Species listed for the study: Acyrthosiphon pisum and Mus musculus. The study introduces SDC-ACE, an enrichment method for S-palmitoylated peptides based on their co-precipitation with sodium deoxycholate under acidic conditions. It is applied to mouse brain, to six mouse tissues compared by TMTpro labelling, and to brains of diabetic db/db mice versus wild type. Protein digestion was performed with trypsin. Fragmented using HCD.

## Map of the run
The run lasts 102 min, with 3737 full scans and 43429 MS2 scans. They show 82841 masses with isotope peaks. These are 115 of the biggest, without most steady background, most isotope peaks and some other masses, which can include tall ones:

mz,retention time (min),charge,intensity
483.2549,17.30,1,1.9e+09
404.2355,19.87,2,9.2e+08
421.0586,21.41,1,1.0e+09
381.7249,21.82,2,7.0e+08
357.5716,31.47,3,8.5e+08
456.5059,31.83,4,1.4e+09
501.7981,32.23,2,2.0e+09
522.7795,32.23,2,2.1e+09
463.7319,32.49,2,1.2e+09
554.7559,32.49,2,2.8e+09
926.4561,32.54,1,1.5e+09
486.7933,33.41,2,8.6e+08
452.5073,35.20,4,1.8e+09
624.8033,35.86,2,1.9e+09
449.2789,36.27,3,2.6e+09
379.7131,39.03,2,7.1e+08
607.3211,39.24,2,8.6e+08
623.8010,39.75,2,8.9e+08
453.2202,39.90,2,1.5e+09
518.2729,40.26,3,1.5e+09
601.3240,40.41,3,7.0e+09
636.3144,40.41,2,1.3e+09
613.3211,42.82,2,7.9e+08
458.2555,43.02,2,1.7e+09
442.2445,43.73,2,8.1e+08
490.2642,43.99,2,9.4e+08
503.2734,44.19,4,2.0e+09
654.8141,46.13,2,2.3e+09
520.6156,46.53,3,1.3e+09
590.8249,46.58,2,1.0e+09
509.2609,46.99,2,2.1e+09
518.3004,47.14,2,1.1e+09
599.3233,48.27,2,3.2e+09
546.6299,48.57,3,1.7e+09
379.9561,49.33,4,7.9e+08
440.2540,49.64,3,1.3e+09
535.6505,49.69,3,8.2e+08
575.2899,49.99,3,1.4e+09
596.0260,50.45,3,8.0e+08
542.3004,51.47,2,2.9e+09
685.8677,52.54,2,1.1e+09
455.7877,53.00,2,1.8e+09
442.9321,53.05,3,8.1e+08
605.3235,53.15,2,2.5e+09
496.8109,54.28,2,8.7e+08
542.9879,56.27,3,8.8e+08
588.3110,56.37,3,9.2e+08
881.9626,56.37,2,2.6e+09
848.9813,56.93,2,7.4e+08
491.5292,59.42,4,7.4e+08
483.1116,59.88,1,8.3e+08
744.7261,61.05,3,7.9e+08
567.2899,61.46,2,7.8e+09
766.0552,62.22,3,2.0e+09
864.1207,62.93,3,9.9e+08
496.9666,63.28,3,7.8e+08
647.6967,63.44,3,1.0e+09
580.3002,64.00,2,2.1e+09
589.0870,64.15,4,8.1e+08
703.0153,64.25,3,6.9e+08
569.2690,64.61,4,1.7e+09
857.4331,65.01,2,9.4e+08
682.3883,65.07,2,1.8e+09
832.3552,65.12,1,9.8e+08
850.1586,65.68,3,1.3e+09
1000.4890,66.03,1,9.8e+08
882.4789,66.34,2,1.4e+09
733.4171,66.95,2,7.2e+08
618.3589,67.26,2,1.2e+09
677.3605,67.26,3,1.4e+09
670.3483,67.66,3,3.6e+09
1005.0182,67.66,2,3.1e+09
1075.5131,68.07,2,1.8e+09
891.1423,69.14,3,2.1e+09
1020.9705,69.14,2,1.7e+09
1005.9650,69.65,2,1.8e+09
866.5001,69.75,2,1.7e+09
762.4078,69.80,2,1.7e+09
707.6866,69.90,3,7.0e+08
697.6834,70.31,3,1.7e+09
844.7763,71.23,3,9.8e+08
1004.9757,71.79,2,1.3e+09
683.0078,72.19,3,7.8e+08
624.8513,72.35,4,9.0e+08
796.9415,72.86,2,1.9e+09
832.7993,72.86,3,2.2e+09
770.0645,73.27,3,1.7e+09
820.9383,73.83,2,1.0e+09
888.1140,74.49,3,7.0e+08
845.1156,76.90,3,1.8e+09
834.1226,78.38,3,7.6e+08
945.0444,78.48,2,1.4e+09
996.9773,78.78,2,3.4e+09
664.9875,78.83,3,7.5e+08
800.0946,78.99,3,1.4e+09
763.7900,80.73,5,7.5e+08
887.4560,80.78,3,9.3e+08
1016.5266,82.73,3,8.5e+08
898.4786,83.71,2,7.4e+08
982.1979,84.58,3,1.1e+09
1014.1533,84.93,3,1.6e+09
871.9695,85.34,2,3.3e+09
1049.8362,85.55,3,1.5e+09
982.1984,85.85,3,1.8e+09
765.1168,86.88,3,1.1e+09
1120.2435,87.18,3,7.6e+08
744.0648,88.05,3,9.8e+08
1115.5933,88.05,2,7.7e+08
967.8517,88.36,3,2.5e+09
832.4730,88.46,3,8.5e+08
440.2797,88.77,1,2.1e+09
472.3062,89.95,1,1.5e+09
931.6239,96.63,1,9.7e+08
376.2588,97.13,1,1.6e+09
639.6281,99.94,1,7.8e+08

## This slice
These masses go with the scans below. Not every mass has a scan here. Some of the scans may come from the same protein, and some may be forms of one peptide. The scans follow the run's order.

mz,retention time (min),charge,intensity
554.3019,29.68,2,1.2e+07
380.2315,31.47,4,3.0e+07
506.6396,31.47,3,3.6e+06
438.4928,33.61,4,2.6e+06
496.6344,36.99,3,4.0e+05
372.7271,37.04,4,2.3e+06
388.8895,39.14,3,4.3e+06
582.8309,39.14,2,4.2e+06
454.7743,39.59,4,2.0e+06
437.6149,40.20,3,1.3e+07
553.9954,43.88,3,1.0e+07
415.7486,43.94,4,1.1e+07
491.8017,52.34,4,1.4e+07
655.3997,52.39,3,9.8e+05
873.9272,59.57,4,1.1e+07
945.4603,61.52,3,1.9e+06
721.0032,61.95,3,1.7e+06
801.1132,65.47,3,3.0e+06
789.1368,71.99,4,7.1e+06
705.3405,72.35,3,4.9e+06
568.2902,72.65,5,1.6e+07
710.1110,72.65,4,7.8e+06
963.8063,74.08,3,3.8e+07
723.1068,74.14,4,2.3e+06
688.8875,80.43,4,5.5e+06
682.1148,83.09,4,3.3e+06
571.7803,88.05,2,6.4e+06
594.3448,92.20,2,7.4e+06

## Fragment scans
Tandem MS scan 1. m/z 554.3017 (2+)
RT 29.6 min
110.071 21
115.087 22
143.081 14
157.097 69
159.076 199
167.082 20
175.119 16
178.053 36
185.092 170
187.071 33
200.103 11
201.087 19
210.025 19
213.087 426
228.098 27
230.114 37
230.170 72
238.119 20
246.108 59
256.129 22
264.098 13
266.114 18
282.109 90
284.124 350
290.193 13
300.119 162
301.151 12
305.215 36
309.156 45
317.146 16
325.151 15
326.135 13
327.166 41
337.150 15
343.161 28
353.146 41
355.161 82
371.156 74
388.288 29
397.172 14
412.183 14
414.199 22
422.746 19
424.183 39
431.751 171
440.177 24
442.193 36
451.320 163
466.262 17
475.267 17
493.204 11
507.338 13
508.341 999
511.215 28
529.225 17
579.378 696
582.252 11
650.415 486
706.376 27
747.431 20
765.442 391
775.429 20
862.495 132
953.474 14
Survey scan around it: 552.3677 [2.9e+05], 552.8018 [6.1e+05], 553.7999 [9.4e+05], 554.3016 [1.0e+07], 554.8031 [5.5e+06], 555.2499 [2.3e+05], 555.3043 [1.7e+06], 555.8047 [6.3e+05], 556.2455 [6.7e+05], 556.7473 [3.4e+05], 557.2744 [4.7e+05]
Peak assignments:
y2 508.341
y3 579.378
y4 650.415
int. PD 213.087
y5 765.442
int. PDA 284.124
b2 159.076
y6++ 431.751
int. SP 185.092
y1 451.320
int. SPD 300.119
y6 862.495
int. SPD-H2O 282.109
int. PDAA 355.161
int. ASPD 371.156
int. SP-CO 157.097
b3 246.108
tag ion 305.215
int. DA 187.071
b6-H2O 511.215
b4 343.161
b3-H2O 228.098
b5-H2O 440.177
int. AA-CO 115.087
int. ASP 256.129
int. ASP-H2O 238.119
y5-H2O 747.431
int. SP-H2O 167.082
y6-H2O++ 422.746
b6 529.225
y7++ 475.267
y7-H2O++ 466.262
b4-H2O 325.151
int. AA 143.081
int. PDAAG 412.183
int. AAG 200.103
b7-H2O 582.252
Putative peptide: SASPDAAGK[+304.2071] (firm)
From: Ankyrin-3 (Ank3, G5E8K5)

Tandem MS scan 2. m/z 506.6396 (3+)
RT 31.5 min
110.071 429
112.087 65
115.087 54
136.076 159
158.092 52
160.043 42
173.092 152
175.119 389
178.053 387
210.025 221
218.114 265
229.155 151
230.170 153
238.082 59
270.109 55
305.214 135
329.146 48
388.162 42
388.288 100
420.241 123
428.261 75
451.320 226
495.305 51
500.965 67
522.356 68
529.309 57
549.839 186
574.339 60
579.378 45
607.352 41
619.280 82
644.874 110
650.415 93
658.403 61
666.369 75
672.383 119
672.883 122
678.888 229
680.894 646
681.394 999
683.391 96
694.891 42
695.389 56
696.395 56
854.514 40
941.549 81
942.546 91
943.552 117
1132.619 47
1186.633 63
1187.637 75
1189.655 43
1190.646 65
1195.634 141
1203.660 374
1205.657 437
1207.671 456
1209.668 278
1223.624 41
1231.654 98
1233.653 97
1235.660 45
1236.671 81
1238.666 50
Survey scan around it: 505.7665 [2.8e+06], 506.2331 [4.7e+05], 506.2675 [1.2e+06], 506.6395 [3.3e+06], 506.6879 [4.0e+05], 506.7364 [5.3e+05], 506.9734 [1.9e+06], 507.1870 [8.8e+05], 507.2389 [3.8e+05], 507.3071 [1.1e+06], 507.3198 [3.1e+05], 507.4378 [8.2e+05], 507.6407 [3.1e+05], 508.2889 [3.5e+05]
Peak assignments:
immonium H 110.071
y1 175.119
y7++ 549.839
tag ion 305.214
b1 420.241
y6 666.369
y4 428.261
prec-NH3+++ 500.965
immonium R-NH3 112.087
b5++ 574.339
y5 529.309
y1-NH3 158.092
b3++ 495.305
Putative peptide: [+304.2071]-DK[+304.2071]HTGPVR (firm)
From: Protein transport protein Sec31A (Sec31a, Q3UPL0)

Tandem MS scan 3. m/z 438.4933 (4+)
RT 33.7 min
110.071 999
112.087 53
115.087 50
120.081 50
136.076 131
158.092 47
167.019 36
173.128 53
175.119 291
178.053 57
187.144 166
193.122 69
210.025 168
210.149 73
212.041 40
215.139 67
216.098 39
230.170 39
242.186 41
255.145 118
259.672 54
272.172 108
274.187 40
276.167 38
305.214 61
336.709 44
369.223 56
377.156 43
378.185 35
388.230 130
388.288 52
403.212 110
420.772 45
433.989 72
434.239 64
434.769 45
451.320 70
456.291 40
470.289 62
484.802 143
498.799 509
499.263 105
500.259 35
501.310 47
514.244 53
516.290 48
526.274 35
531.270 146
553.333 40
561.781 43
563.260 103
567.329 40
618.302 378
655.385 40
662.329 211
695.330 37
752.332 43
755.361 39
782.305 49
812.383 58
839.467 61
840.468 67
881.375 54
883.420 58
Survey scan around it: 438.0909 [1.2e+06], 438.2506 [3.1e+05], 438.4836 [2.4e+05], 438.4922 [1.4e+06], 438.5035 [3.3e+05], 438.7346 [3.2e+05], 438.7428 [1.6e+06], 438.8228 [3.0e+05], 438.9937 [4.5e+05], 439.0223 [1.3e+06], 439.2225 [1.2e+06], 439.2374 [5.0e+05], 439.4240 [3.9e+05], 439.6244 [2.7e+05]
Peak assignments:
immonium H 110.071
b8++ 498.799
y5 618.302
y1 175.119
y4 531.270
y2-NH3 255.145
y3 403.212
y2 272.172
prec-H2O++++ 433.989
prec-NH3++++ 434.239
b7++ 470.289
tag ion 305.214
y8 883.420
y7 812.383
b2++ 259.672
y4-NH3 514.244
immonium R-NH3 112.087
b2-NH3 501.310
y1-NH3 158.092
b6++ 434.769
b4++ 336.709
b4-NH3 655.385
b9++ 567.329
int. SQ 216.098
y6 755.361
y6++ 378.185
Putative peptide: [+304.2071]-GRPGPVAGHSQMPR (firm)
From: Protein transport protein Sec31A (Sec31a, Q3UPL0)

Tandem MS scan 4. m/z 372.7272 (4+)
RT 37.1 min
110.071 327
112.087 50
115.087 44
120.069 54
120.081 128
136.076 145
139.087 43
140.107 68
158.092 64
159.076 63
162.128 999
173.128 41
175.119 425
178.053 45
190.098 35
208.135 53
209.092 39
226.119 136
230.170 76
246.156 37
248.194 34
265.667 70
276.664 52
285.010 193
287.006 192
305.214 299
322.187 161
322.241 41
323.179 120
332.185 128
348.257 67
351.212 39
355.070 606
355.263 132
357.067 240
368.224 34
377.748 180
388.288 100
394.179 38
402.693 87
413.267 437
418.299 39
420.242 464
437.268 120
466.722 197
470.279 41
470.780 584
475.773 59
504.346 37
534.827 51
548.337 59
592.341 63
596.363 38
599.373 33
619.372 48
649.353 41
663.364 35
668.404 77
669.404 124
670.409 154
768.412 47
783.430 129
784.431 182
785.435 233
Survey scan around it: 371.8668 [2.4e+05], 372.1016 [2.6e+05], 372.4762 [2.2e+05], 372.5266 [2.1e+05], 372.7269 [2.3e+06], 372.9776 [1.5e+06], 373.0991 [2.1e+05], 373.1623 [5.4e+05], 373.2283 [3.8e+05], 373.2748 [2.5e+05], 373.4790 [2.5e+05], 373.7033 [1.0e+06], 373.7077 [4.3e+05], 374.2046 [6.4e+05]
Peak assignments:
y5++ 470.780
y4++ 413.267
y1 175.119
tag ion 305.214
y3++ 377.748
y2 322.187
b3++ 332.185
immonium F 120.081
b3-H2O++ 323.179
b2-H2O++ 265.667
y1-NH3 158.092
b2 548.337
immonium R-NH3 112.087
int. K[+304.2071]DA 619.372
b3 663.364
prec-H2O++++ 368.224
Putative peptide: DK[+304.2071]DAK[+304.2071]FR (firm)
From: Small ribosomal subunit protein uS15 (Rps13, P62301)

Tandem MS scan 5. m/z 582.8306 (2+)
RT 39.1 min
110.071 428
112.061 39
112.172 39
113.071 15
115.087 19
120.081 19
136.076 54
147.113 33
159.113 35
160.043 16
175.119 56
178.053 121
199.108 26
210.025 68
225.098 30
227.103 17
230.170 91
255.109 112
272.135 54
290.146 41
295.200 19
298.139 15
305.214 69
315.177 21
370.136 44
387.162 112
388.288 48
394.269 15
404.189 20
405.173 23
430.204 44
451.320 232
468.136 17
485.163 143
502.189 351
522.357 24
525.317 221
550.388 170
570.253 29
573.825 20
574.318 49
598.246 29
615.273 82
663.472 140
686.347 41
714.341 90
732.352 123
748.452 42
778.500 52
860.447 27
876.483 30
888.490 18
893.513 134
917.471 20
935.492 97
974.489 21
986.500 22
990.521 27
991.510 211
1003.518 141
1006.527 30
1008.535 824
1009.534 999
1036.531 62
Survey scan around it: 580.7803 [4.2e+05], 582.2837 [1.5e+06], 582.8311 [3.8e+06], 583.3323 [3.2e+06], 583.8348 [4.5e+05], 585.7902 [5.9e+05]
Peak assignments:
b4 502.189
y1 451.320
y6++ 525.317
y2 550.388
b4-NH3 485.163
y3 663.472
b3 387.162
b2-NH3 255.109
b6 714.341
b5 615.273
tag ion 305.214
b2 272.135
y4 778.500
prec-NH3++ 574.318
b3-NH3 370.136
a6 686.347
b5-NH3 598.246
prec-H2O++ 573.825
Putative peptide: DRDDIVK[+304.2071] (firm)
From: Plasma membrane calcium-transporting ATPase 1 (Atp2b1, G5E829)

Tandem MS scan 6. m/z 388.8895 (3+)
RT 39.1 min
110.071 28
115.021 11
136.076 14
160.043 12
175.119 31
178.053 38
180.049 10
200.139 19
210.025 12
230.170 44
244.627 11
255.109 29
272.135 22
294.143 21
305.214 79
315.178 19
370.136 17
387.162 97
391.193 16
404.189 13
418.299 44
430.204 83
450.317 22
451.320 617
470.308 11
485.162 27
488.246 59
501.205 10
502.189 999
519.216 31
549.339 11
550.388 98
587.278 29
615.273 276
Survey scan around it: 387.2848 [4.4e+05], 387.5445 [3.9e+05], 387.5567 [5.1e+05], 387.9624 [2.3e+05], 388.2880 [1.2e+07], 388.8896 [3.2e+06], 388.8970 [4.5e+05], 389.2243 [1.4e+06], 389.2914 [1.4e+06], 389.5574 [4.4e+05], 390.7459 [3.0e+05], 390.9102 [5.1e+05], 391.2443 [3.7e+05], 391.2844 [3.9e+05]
Same neutral mass as scan 5, in a different charge state and at about the same time. Recurring here: that scan's b2, b3, b4, b5, y1 and y2.
Peak assignments:
b4 502.189
y1 451.320
b5 615.273
y2 550.388
b3 387.162
tag ion 305.214
b2-NH3 255.109
a5 587.278
b4-NH3 485.162
b2 272.135
b3-NH3 370.136
Putative peptide: DRDDIVK[+304.2071] (firm)
From: Plasma membrane calcium-transporting ATPase 1 (Atp2b1, G5E829)

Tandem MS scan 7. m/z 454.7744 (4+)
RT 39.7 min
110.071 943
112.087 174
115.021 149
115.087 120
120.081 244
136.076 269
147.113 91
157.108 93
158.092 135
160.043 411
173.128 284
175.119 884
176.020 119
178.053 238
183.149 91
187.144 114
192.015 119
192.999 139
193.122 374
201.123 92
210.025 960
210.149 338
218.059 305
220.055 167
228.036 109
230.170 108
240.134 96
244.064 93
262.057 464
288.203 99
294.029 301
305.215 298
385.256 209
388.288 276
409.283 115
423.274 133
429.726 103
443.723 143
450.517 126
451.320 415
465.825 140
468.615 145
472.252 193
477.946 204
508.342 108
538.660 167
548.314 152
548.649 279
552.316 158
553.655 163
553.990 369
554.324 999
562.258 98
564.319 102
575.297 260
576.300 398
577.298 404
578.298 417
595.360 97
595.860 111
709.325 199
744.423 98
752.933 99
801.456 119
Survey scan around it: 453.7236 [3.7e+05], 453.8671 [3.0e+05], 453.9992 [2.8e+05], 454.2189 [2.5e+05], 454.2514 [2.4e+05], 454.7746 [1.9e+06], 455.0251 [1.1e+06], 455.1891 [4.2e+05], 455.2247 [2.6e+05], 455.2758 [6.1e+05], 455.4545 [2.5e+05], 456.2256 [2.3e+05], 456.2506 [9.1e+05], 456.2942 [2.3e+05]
Peak assignments:
y1 175.119
tag ion 305.215
y3 385.256
b9+++ 477.946
b4 472.252
immonium R-NH3 112.087
b7++ 443.723
y5++ 465.825
y1-NH3 158.092
prec-NH3++++ 450.517
y4++ 409.283
y2 288.203
y1-H2O 157.108
Putative peptide: RTVDREELK[+304.2071]PIR (firm)
From: Carnitine O-palmitoyltransferase 1, liver isoform (Cpt1a, P97742)

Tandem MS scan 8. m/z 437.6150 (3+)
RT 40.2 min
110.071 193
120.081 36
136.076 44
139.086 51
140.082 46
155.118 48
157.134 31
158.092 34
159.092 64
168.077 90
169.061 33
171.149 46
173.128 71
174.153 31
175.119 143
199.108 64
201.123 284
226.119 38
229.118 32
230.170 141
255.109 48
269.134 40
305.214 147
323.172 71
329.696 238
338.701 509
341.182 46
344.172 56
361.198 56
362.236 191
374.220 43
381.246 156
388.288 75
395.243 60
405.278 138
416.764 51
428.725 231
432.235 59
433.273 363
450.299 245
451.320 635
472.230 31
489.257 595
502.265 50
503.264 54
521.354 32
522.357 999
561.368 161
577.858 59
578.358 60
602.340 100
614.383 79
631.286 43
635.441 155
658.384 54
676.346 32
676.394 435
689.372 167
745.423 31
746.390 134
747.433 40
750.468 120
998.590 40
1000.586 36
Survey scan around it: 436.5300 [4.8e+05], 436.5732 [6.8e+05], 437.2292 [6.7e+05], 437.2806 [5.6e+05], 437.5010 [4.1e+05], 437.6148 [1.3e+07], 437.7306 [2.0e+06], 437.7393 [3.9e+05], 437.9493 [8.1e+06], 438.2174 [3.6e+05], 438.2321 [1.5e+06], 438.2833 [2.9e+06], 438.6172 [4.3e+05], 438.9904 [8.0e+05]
Peak assignments:
y2 522.357
y1 451.320
b4++ 338.701
b4 676.394
b4-H2O++ 329.696
b3 561.368
y3 635.441
tag ion 305.214
y4 750.468
b5++ 395.243
b4-H2O 658.384
Putative peptide: GAK[+304.2071]DIAK[+304.2071] (fair)

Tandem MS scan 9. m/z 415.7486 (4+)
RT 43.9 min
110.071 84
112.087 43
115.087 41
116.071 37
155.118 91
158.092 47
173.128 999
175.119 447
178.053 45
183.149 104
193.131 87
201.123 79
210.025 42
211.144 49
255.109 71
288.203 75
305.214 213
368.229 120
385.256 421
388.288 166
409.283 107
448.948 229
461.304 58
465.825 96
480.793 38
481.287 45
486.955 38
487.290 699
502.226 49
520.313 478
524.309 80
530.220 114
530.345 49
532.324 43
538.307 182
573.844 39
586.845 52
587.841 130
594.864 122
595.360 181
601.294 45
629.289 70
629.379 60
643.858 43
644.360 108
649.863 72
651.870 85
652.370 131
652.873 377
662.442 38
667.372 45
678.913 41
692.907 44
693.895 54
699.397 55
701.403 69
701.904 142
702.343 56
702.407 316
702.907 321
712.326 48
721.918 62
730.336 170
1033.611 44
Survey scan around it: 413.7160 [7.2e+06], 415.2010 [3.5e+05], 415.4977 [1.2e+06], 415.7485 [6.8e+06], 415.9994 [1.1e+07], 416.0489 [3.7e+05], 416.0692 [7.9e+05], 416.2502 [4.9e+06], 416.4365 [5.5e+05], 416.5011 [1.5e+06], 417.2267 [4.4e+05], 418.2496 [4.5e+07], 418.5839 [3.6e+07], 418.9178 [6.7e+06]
Compared with scan 7, the neutral mass is about 156.10 Da lighter. Shared peaks include scan 7's y1, y2, y3, y4++ and y5++.
Peak assignments:
a2 173.128
y9+++ 487.290
y10+++ 520.313
y1 175.119
y3 385.256
y8+++ 448.948
tag ion 305.214
b6 730.336
y7++ 594.864
y3-NH3 368.229
int. DREE 530.220
y4++ 409.283
int. PI-CO 183.149
y5++ 465.825
y3++ 193.131
b2 201.123
y2 288.203
y9-NH3++ 721.918
a6 702.343
int. PI 211.144
y6++ 530.345
b6-H2O 712.326
y1-NH3 158.092
b5 601.294
immonium R-NH3 112.087
Putative peptide: TVDREELK[+304.2071]PIR (firm)
From: Carnitine O-palmitoyltransferase 1, liver isoform (Cpt1a, P97742)

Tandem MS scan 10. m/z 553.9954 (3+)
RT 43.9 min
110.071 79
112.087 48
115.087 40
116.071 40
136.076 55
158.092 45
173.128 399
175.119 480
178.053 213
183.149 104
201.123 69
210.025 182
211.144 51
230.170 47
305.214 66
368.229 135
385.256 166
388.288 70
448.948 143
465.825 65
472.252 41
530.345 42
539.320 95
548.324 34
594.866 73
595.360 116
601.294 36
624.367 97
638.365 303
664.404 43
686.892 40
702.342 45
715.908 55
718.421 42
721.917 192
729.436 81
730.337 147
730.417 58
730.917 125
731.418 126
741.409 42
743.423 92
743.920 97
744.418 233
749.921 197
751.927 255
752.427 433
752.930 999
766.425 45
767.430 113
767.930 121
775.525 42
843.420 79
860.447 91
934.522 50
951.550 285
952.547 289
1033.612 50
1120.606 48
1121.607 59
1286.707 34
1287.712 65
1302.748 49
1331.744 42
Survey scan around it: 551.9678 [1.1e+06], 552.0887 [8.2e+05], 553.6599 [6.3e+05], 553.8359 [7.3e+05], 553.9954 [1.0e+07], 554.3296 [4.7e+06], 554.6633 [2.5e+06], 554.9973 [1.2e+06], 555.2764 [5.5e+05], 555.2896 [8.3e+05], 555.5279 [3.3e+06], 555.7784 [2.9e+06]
Same neutral mass as scan 9, at another charge and at about the same time. Recurring here: scan 9's b5, b6, y1, y3, y5++, y6++, y7++ and y8+++.
Peak assignments:
y1 175.119
a2 173.128
b8++ 638.365
y9-NH3++ 721.917
y3 385.256
b6 730.337
y8+++ 448.948
y3-NH3 368.229
b7 843.420
y7++ 594.866
b2 201.123
tag ion 305.214
y5++ 465.825
immonium R-NH3 112.087
a6 702.342
y1-NH3 158.092
y8-NH3++ 664.404
y6++ 530.345
b4 472.252
b9++ 686.892
b5 601.294
prec-NH3+++ 548.324
Putative peptide: TVDREELK[+304.2071]PIR (firm)
From: Carnitine O-palmitoyltransferase 1, liver isoform (Cpt1a, P97742)

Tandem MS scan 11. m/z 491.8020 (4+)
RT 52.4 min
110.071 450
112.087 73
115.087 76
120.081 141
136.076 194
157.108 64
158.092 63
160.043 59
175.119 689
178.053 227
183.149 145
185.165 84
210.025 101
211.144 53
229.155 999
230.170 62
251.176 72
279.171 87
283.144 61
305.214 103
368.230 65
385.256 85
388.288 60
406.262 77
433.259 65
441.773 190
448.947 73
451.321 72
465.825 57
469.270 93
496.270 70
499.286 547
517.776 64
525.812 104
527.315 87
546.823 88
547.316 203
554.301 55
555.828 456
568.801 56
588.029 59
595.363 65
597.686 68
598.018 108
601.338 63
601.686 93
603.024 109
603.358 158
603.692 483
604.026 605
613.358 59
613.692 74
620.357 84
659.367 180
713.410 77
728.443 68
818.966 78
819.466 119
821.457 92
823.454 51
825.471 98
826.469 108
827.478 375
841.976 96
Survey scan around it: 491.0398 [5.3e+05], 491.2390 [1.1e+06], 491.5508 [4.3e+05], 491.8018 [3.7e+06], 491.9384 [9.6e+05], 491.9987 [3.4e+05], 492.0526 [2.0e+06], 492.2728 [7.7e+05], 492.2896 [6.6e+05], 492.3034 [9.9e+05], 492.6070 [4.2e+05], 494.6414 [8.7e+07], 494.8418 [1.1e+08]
Compared with scan 9, the neutral mass is about 304.21 Da heavier. The peaks in common include scan 9's y1, y3, y5++ and y8+++.
Peak assignments:
y1 175.119
tag ion 305.214
b8+++ 527.315
y3 385.256
b3 620.357
b1 406.262
y8+++ 448.947
immonium R-NH3 112.087
y3-NH3 368.230
b6++ 517.776
y1-H2O 157.108
y1-NH3 158.092
y5++ 465.825
Putative peptide: [+304.2071]-TVDREELK[+304.2071]PIR (good)
From: Carnitine O-palmitoyltransferase 1, liver isoform (Cpt1a, P97742)

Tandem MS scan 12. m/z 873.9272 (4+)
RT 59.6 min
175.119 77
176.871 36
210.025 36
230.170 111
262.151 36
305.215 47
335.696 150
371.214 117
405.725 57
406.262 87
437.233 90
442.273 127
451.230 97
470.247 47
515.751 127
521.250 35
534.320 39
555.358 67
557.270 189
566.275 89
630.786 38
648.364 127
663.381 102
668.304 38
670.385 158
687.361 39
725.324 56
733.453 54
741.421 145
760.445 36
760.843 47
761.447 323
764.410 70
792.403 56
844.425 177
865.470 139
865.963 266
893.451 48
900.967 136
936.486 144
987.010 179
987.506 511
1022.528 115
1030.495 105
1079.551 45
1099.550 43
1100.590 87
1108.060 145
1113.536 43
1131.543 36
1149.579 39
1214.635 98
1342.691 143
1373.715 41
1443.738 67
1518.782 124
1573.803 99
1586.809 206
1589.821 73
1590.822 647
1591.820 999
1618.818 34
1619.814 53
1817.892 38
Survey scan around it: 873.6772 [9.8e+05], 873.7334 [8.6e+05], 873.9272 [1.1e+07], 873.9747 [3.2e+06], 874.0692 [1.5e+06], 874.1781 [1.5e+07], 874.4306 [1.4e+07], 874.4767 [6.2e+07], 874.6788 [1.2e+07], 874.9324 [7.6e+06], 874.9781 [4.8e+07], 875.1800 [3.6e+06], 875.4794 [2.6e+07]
Peak assignments:
b7-H2O++ 557.270
y15++ 987.010
y12++ 844.425
b3 670.385
b3++ 335.696
y18++ 1108.060
b4 741.421
y14++ 936.486
y13++ 900.967
b6++ 515.751
b1 442.273
b4++ 371.214
y16++ 1022.528
b6 1030.495
y9++ 663.381
b5++ 451.230
b7++ 566.275
y1 175.119
y11++ 764.410
b2 555.358
b10++ 725.324
y7 792.403
y8 893.451
tag ion 305.215
b11++ 760.843
y17++ 1079.551
b7-H2O 1113.536
y18-NH3++ 1099.550
b8-H2O++ 630.786
b9++ 668.304
b7 1131.543
y4 521.250
Putative peptide: [+304.2071]-HLDAC[+57.0215]ETM[+15.9949]GNATAIC[+57.0215]SDK[+304.2071]TGTLTMNR (firm)
From: Plasma membrane calcium-transporting ATPase 1 (Atp2b1, G5E829) (or a close relative)

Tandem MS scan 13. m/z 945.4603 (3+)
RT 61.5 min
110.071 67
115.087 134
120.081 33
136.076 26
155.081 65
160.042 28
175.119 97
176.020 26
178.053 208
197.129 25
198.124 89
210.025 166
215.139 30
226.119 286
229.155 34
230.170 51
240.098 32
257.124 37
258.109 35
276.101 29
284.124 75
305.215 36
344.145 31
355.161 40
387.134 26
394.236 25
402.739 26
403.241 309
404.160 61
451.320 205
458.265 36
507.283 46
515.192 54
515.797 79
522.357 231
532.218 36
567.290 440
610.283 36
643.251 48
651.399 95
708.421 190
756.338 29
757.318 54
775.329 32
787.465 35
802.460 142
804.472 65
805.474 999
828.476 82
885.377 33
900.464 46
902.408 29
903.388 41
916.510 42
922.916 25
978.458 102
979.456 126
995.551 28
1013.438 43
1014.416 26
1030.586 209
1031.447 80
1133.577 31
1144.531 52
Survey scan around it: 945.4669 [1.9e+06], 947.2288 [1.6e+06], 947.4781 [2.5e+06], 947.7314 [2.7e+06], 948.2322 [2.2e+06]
Peak assignments:
y5 805.474
y5++ 403.241
int. PQ 226.119
y2 522.357
y7 1030.586
y1 451.320
y4 708.421
y3 651.399
int. PQ-CO 198.124
b8 1031.447
y7++ 515.797
int. PGE 284.124
int. PG 155.081
int. QQM[+15.9949] 404.160
b6-H2O 757.318
b9 1144.531
y7-NH3++ 507.283
b8-H2O 1013.438
y6-NH3 916.510
b7 903.388
int. EPQ 355.161
int. QQ 257.124
y6-H2O++ 458.265
tag ion 305.215
b5-H2O 610.283
int. QQM[+15.9949]Q 532.218
int. EQ 258.109
y5-H2O 787.465
b7-H2O 885.377
b6 775.329
int. EQ-H2O 240.098
int. LDD 344.145
a2 215.139
int. QM[+15.9949] 276.101
b8-NH3 1014.416
y5-H2O++ 394.236
Putative peptide: ELEQQM[+15.9949]QQILDDTSEPQPGEAK[+304.2071] (good)
From: Carnitine O-palmitoyltransferase 1, liver isoform (Cpt1a, P97742)

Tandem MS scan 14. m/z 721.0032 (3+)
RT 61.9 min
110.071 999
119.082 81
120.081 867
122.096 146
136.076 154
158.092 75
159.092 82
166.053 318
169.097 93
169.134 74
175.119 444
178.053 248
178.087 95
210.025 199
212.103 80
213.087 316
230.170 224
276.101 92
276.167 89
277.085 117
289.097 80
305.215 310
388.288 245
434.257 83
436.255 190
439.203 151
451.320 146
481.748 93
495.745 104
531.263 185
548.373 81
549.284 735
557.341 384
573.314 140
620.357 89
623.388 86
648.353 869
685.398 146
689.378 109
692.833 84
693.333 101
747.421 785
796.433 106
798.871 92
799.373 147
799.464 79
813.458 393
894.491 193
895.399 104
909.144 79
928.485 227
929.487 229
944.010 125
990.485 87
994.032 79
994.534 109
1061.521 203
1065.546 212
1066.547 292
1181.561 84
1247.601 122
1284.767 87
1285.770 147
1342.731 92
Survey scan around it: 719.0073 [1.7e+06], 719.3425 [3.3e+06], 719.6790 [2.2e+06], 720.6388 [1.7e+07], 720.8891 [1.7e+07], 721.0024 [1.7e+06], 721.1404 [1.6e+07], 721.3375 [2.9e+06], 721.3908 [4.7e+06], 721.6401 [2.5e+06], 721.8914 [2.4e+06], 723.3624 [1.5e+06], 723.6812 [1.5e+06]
Peak assignments:
immonium H 110.071
y1 166.053
tag ion 305.215
b7 1061.521
b1 436.255
b7++ 531.263
b5++ 439.203
b11++ iso1 799.373
b2 573.314
b8 1247.601
y2-NH3 277.085
b6++ 495.745
b9++ iso1 693.333
y2-H2O 276.101
b11++ 798.871
b6 990.485
b9++ 692.833
immonium W 159.092
Putative peptide: [+304.2071]-MHC[+57.0215]SGLAWHPDVATQM[+15.9949] (firm)
From: Protein transport protein Sec31A (Sec31a, Q3UPL0)

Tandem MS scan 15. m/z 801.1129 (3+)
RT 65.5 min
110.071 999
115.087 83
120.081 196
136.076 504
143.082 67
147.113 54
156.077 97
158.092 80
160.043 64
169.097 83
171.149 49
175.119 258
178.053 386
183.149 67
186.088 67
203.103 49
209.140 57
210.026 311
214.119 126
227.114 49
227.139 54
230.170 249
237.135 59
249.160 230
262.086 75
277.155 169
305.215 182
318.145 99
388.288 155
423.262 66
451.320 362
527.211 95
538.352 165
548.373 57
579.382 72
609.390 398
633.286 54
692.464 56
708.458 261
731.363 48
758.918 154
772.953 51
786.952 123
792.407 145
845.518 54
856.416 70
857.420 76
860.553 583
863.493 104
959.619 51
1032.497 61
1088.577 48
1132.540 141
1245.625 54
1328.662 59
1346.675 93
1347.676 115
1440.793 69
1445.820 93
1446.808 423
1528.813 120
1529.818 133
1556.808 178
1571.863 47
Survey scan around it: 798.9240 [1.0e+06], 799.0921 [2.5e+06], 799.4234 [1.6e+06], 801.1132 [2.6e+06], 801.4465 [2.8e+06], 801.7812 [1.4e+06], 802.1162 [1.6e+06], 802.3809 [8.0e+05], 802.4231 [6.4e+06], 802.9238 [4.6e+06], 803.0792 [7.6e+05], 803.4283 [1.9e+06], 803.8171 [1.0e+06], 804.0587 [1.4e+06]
Peak assignments:
immonium H 110.071
y3 609.390
y1 451.320
y4 708.458
immonium F 120.081
tag ion 305.215
b15 1556.808
y2 538.352
b11 1132.540
a15 iso1 1529.818
b3 214.119
a15 1528.813
b13 iso1 1347.676
y13++ 863.493
b13 1346.675
a2 115.087
b2 143.082
y5++ 423.262
b13-H2O 1328.662
y5 845.518
b12 1245.625
Putative peptide: AAAVDFTARNDITPLHVASK[+304.2071] (firm)
From: Ankyrin-3 (Ank3, G5E8K5)

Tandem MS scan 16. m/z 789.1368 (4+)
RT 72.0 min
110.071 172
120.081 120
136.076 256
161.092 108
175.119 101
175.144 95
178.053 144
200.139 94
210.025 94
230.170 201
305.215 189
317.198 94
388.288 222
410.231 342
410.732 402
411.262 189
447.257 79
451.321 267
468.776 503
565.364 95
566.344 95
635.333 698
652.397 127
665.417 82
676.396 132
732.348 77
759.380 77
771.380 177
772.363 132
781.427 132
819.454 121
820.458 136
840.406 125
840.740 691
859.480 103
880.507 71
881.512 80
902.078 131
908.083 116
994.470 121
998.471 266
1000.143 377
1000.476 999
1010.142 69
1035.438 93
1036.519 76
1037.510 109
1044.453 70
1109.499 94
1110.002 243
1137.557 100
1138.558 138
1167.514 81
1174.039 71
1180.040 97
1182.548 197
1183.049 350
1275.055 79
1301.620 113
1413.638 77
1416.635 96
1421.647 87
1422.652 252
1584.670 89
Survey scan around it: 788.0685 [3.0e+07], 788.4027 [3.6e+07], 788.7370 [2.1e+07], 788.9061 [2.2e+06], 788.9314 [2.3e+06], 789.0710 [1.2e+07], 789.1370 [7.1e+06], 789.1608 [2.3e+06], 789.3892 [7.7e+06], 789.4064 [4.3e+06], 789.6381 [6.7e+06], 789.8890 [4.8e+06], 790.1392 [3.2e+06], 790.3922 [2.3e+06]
Peak assignments:
b3 635.333
y5++ 468.776
y1 451.321
b16++ iso1 1110.002
y4++ 411.262
tag ion 305.215
y18+++ 840.406
immonium F 120.081
y2 566.344
b16++ 1109.499
y3 665.417
Putative peptide: [+304.2071]-TNDPVESSLRC[+57.0215]FC[+57.0215]MTDDRVDK[+304.2071] (good)
From: Ankyrin-3 (Ank3, G5E8K5)

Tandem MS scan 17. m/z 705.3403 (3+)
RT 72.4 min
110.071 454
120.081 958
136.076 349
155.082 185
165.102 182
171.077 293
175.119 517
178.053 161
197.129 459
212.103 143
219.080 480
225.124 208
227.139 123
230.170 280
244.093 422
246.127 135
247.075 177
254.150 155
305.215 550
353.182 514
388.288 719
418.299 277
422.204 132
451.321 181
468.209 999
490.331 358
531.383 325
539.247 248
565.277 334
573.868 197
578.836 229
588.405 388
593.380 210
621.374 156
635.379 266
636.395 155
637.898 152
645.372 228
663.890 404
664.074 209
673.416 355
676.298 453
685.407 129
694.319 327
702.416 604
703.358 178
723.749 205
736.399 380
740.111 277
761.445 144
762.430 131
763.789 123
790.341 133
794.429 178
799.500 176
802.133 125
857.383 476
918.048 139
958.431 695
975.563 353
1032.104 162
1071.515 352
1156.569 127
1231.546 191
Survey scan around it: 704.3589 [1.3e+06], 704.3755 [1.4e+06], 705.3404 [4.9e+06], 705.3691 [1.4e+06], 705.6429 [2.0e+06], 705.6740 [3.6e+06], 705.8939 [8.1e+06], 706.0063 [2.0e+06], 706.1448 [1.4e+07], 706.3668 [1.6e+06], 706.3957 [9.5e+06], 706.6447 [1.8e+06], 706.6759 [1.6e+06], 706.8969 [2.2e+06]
Peak assignments:
immonium F 120.081
y8 958.431
tag ion 305.215
y1 175.119
a2 219.080
y7 857.383
b4 736.399
y9 1071.515
immonium Y 136.076
y5 565.277
y6 694.319
y10 1231.546
b2 247.075
int. MGK[+304.2071] 621.374
Putative peptide: DMGK[+304.2071]FC[+57.0215]LTYEASMTR (firm)
From: Carnitine O-palmitoyltransferase 1, liver isoform (Cpt1a, P97742)

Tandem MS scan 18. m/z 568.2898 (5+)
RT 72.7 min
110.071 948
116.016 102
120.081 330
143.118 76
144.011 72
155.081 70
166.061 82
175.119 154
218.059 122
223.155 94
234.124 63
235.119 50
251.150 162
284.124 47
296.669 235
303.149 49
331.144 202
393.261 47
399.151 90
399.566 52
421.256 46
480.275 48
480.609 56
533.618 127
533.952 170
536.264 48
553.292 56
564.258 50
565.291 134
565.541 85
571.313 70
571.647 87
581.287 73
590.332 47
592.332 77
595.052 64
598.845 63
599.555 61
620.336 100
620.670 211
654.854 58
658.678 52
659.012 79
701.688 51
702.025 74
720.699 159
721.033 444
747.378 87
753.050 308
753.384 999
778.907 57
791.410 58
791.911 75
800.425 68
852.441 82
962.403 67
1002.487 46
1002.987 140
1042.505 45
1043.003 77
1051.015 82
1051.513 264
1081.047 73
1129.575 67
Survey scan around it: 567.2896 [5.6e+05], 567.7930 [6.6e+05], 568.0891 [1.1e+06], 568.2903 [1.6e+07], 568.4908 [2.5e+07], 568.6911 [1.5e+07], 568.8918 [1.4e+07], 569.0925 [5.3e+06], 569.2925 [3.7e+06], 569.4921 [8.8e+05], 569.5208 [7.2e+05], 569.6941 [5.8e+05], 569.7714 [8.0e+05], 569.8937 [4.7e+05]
Peak assignments:
immonium H 110.071
immonium F 120.081
y16+++ 753.050
y4++ 296.669
y12+++ iso1 620.670
b3 331.144
y10+++ iso1 533.952
int. LH 251.150
y15+++ 720.699
y1 175.119
y10+++ 533.618
b2 218.059
y12+++ 620.336
int. LH-CO 223.155
int. PGED 399.151
y11+++ iso1 571.647
y13+++ iso1 659.012
y4 592.332
y10-NH3++ iso1 791.911
y14+++ iso1 702.025
b5 581.287
int. PG 155.081
y11+++ 571.313
y7++ 598.845
y8-NH3++ 654.854
y10-NH3++ 791.410
a5 553.292
y9+++ iso1 480.609
y7+++ 399.566
y13+++ 658.678
y14+++ 701.688
int. HP 235.119
a3 303.149
y9+++ 480.275
y7-NH3++ 590.332
int. PGE 284.124
int. GILH 421.256
Putative peptide: C[+57.0215]GILHPGEDFLC[+57.0215]LEGK[+304.2071]DFNRR (firm)
From: Plasma membrane calcium-transporting ATPase 1 (Atp2b1, G5E829)

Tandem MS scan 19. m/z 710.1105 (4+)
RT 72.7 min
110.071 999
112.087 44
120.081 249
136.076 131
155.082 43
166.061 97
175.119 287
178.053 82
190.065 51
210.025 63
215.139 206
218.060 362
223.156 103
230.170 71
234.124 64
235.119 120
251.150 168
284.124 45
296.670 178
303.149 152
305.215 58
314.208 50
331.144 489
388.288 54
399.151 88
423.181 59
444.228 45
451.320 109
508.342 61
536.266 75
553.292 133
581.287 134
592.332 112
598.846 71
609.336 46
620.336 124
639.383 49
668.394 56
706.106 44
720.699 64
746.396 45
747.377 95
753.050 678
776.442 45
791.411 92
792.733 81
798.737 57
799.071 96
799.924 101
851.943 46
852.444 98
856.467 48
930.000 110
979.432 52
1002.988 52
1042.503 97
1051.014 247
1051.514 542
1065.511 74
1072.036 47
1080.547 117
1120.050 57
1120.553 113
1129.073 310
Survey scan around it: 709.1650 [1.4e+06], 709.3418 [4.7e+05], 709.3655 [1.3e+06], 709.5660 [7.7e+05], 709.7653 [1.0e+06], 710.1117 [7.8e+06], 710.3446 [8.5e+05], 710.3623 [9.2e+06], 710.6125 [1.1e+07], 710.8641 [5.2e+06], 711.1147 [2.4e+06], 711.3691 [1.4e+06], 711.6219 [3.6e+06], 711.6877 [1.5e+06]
Same neutral mass as scan 18, in a different charge state and at about the same time. Shared peaks include that scan's b5, y1, y4, y4++, y7++, y12+++, y15+++ and y16+++.
Peak assignments:
immonium H 110.071
y16+++ 753.050
b3 331.144
b2 218.060
y16++ 1129.073
y1 175.119
immonium F 120.081
y4++ 296.670
int. LH 251.150
a3 303.149
b5 581.287
a5 553.292
y12+++ 620.336
int. HP 235.119
y15++ 1080.547
y16-NH3++ 1120.553
y4 592.332
y12++ 930.000
int. LH-CO 223.156
y10++ 799.924
y17+++ iso1 799.071
y10-NH3++ 791.411
int. PGED 399.151
y7++ 598.846
y15+++ 720.699
tag ion 305.215
y17+++ 798.737
b9 979.432
a2 190.065
y11++ 856.467
y15-NH3++ 1072.036
b4 444.228
int. PGE 284.124
immonium R-NH3 112.087
int. PG 155.082
Putative peptide: C[+57.0215]GILHPGEDFLC[+57.0215]LEGK[+304.2071]DFNRR (firm)
From: Plasma membrane calcium-transporting ATPase 1 (Atp2b1, G5E829)

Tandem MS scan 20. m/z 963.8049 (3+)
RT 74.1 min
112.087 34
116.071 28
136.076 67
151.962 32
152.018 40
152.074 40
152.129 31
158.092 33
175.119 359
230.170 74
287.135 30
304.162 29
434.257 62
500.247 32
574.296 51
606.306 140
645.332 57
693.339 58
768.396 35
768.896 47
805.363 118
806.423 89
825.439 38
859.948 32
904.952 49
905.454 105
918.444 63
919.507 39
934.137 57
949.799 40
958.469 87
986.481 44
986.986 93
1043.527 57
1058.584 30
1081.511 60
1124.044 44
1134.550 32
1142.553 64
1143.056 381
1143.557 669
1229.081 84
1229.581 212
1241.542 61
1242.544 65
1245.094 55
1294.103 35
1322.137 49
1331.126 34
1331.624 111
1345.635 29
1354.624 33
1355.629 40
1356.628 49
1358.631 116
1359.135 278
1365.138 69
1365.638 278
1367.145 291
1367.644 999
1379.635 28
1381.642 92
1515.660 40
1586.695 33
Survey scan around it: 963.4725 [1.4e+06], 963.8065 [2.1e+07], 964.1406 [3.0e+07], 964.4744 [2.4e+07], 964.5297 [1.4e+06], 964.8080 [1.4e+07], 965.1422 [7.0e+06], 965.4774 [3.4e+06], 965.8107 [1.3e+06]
Peak assignments:
y1 175.119
b3 606.306
y7 805.363
b13++ iso1 905.454
b14++ iso1 986.986
b5 806.423
immonium Y 136.076
y10 iso1 1242.544
y19++ 1142.553
y8 918.444
b1 434.257
y10 1241.542
y9 1081.511
b4 693.339
y6 645.332
y5 574.296
y11 iso2 1356.628
b13++ 904.952
b11++ iso1 768.896
b14++ 986.481
y11 iso1 1355.629
b6 919.507
b11++ 768.396
immonium R-NH3 112.087
y1-NH3 158.092
y11 1354.624
y4-NH3 500.247
b7-NH3 1058.584
y2-NH3 287.135
y2 304.162
Putative peptide: [+304.2071]-EGDSLLRTQAC[+57.0215]LC[+57.0215]YIC[+57.0215]AGNVER (firm)
From: Protein transport protein Sec31A (Sec31a, Q3UPL0)

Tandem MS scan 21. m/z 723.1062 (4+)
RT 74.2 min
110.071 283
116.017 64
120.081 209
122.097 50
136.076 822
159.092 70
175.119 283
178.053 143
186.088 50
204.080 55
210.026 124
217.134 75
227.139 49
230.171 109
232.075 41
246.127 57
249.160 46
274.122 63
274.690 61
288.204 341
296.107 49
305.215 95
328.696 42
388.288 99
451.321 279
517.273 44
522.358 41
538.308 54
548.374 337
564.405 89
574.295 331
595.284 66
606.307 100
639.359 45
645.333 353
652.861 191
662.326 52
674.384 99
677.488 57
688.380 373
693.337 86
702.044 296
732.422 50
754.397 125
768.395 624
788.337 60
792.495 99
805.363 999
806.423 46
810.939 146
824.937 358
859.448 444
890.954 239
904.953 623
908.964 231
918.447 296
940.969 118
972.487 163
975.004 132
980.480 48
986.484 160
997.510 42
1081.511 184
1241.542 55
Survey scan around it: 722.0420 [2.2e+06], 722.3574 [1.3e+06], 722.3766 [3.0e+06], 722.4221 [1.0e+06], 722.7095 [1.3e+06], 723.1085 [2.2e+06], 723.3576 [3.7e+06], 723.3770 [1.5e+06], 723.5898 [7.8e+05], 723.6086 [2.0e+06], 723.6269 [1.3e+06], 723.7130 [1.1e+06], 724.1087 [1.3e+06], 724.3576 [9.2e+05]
Same neutral mass as scan 20, in a different charge state and at about the same time. Recurring here: scan 20's b14++, y1, y5, y6, y7, y8, y9 and y10.
Peak assignments:
y7 805.363
immonium Y 136.076
b11++ 768.395
b13++ 904.953
b10++ 688.380
b12++ 824.937
y6 645.333
y5 574.295
y8 918.447
y1 175.119
b9++ 652.861
y9 1081.511
b14++ 986.484
b3 606.307
tag ion 305.215
b4 693.337
int. C[+57.0215]L 274.122
y7-NH3 788.337
int. C[+57.0215]L-CO 246.127
y10 1241.542
int. AC[+57.0215]-CO 204.080
b7++ 538.308
b5 806.423
y4 517.273
int. AC[+57.0215] 232.075
Putative peptide: [+304.2071]-EGDSLLRTQAC[+57.0215]LC[+57.0215]YIC[+57.0215]AGNVER (firm)
From: Protein transport protein Sec31A (Sec31a, Q3UPL0)

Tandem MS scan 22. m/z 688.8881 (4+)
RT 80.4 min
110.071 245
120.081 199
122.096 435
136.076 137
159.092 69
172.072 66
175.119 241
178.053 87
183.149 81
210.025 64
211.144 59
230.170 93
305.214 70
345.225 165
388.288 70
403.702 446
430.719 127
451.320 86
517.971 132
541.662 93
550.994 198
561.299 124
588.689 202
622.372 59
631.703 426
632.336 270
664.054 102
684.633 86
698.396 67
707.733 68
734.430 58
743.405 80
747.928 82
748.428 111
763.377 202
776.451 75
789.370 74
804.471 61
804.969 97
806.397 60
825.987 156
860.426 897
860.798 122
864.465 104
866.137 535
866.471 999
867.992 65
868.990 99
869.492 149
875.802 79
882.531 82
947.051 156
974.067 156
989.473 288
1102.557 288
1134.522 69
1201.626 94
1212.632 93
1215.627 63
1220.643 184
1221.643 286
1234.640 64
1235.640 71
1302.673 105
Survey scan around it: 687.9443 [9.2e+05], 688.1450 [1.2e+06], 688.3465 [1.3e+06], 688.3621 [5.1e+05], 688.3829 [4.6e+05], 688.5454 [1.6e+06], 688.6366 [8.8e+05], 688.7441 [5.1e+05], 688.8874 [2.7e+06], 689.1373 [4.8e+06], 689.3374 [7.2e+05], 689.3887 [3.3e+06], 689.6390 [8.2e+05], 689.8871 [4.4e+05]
Peak assignments:
y8 860.426
b4++ 403.702
b11+++ 631.703
y10 1102.557
y9 989.473
y6 632.336
y1 175.119
b10+++ 588.689
y7 763.377
b9+++ 550.994
y3 345.225
b9++ 825.987
y15++ 974.067
b11++ 947.051
b8+++ 517.971
y8++ 430.719
y5 561.299
y12 1302.673
b12+++ 664.054
y11 1201.626
prec-NH3++++ 684.633
b10++ 882.531
b8++ 776.451
b4-NH3 789.370
tag ion 305.214
b13+++ 707.733
y13++ 867.992
b4 806.397
Putative peptide: [+304.2071]-DRDDIVK[+304.2071]TVIEPMASEGLR (firm)
From: Plasma membrane calcium-transporting ATPase 1 (Atp2b1, G5E829)

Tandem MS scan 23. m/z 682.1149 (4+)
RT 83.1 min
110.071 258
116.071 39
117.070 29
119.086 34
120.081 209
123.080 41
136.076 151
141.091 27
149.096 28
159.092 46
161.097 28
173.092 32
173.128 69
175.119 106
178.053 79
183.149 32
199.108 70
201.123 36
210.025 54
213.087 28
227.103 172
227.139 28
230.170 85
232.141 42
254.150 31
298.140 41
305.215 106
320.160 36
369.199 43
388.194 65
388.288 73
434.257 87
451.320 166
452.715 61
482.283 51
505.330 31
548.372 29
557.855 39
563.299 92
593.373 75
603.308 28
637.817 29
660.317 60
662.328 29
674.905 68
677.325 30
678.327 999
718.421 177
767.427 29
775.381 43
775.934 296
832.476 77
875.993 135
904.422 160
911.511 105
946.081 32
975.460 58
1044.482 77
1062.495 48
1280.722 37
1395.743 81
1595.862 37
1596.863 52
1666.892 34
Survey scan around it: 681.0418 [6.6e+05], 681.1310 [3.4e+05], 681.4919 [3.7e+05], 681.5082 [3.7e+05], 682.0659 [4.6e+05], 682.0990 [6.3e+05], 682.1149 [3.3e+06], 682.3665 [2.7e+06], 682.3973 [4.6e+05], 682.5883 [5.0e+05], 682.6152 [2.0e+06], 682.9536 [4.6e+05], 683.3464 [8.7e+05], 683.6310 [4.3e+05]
Peak assignments:
b3 678.327
y11++ 775.934
immonium H 110.071
y10++ 718.421
int. PE 227.103
b5 904.422
immonium Y 136.076
y13++ 875.993
y1 175.119
tag ion 305.215
y14++ 911.511
b2 563.299
b1 434.257
b7-H2O 1044.482
y12++ 832.476
y8++ 593.373
int. PE-CO 199.108
int. SI-CO 173.128
y9++ 674.905
b3-H2O 660.317
b6 975.460
y4 482.283
b7 1062.495
y3 369.199
b4 775.381
y2 232.141
int. PEA 298.140
y7++ 557.855
int. SI 201.123
y11-NH3++ 767.427
int. DP 213.087
Putative peptide: [+304.2071]-EEDPEASIDSYAK[+304.2071]SLLHGR (firm)
From: Carnitine O-palmitoyltransferase 1, liver isoform (Cpt1a, P97742)

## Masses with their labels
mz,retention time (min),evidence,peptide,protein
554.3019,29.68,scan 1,SASPDAAGK[+304.2071],Ank3
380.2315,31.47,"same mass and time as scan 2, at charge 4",[+304.2071]-DK[+304.2071]HTGPVR,Sec31a
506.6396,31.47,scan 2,[+304.2071]-DK[+304.2071]HTGPVR,Sec31a
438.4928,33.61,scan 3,[+304.2071]-GRPGPVAGHSQMPR,Sec31a
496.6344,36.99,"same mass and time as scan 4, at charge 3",DK[+304.2071]DAK[+304.2071]FR,Rps13
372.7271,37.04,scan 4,DK[+304.2071]DAK[+304.2071]FR,Rps13
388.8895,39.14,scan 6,DRDDIVK[+304.2071],Atp2b1
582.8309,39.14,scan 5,DRDDIVK[+304.2071],Atp2b1
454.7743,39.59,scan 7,RTVDREELK[+304.2071]PIR,Cpt1a
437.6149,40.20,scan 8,GAK[+304.2071]DIAK[+304.2071] (uncertain),-
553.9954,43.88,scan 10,TVDREELK[+304.2071]PIR,Cpt1a
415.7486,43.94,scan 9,TVDREELK[+304.2071]PIR,Cpt1a
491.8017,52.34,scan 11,[+304.2071]-TVDREELK[+304.2071]PIR,Cpt1a
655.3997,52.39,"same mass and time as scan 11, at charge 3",[+304.2071]-TVDREELK[+304.2071]PIR,Cpt1a
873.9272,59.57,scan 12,[+304.2071]-HLDAC[+57.0215]ETM[+15.9949]GNATAIC[+57.0215]SDK[+304.2071]TGTLTMNR,Atp2b1 (or a close relative)
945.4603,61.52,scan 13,ELEQQM[+15.9949]QQILDDTSEPQPGEAK[+304.2071],Cpt1a
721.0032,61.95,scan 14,[+304.2071]-MHC[+57.0215]SGLAWHPDVATQM[+15.9949],Sec31a
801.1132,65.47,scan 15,AAAVDFTARNDITPLHVASK[+304.2071],Ank3
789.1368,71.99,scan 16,[+304.2071]-TNDPVESSLRC[+57.0215]FC[+57.0215]MTDDRVDK[+304.2071],Ank3
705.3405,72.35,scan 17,DMGK[+304.2071]FC[+57.0215]LTYEASMTR,Cpt1a
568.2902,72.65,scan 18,C[+57.0215]GILHPGEDFLC[+57.0215]LEGK[+304.2071]DFNRR,Atp2b1
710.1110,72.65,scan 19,C[+57.0215]GILHPGEDFLC[+57.0215]LEGK[+304.2071]DFNRR,Atp2b1
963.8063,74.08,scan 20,[+304.2071]-EGDSLLRTQAC[+57.0215]LC[+57.0215]YIC[+57.0215]AGNVER,Sec31a
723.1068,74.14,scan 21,[+304.2071]-EGDSLLRTQAC[+57.0215]LC[+57.0215]YIC[+57.0215]AGNVER,Sec31a
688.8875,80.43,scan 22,[+304.2071]-DRDDIVK[+304.2071]TVIEPMASEGLR,Atp2b1
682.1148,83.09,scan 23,[+304.2071]-EEDPEASIDSYAK[+304.2071]SLLHGR,Cpt1a
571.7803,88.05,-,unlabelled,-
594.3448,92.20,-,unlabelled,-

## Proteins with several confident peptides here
- Scans 1, 15 and 16: 3 peptides of Ankyrin-3 (Ank3, G5E8K5). These scans cover residues 241-260, 571-579 and 1321-1341 of its 1961 residues.
- Scans 2, 3, 14, 20 and 21: 4 peptides of Protein transport protein Sec31A (Sec31a, Q3UPL0). These scans cover residues 119-126, 214-229, 678-699 and 811-824 of its 1230 residues.
- Scans 5, 6, 12, 18, 19 and 22: 4 peptides of Plasma membrane calcium-transporting ATPase 1 (Atp2b1, G5E829). These scans cover residues 459-484, 628-646 and 722-742 of its 1220 residues. 1 of the peptides could also come from a close relative.
- Scans 7, 9, 10, 11, 13, 17 and 23: 5 peptides of Carnitine O-palmitoyltransferase 1, liver isoform (Cpt1a, P97742). These scans cover residues 284-295, 358-379, 429-447 and 581-595 of its 773 residues.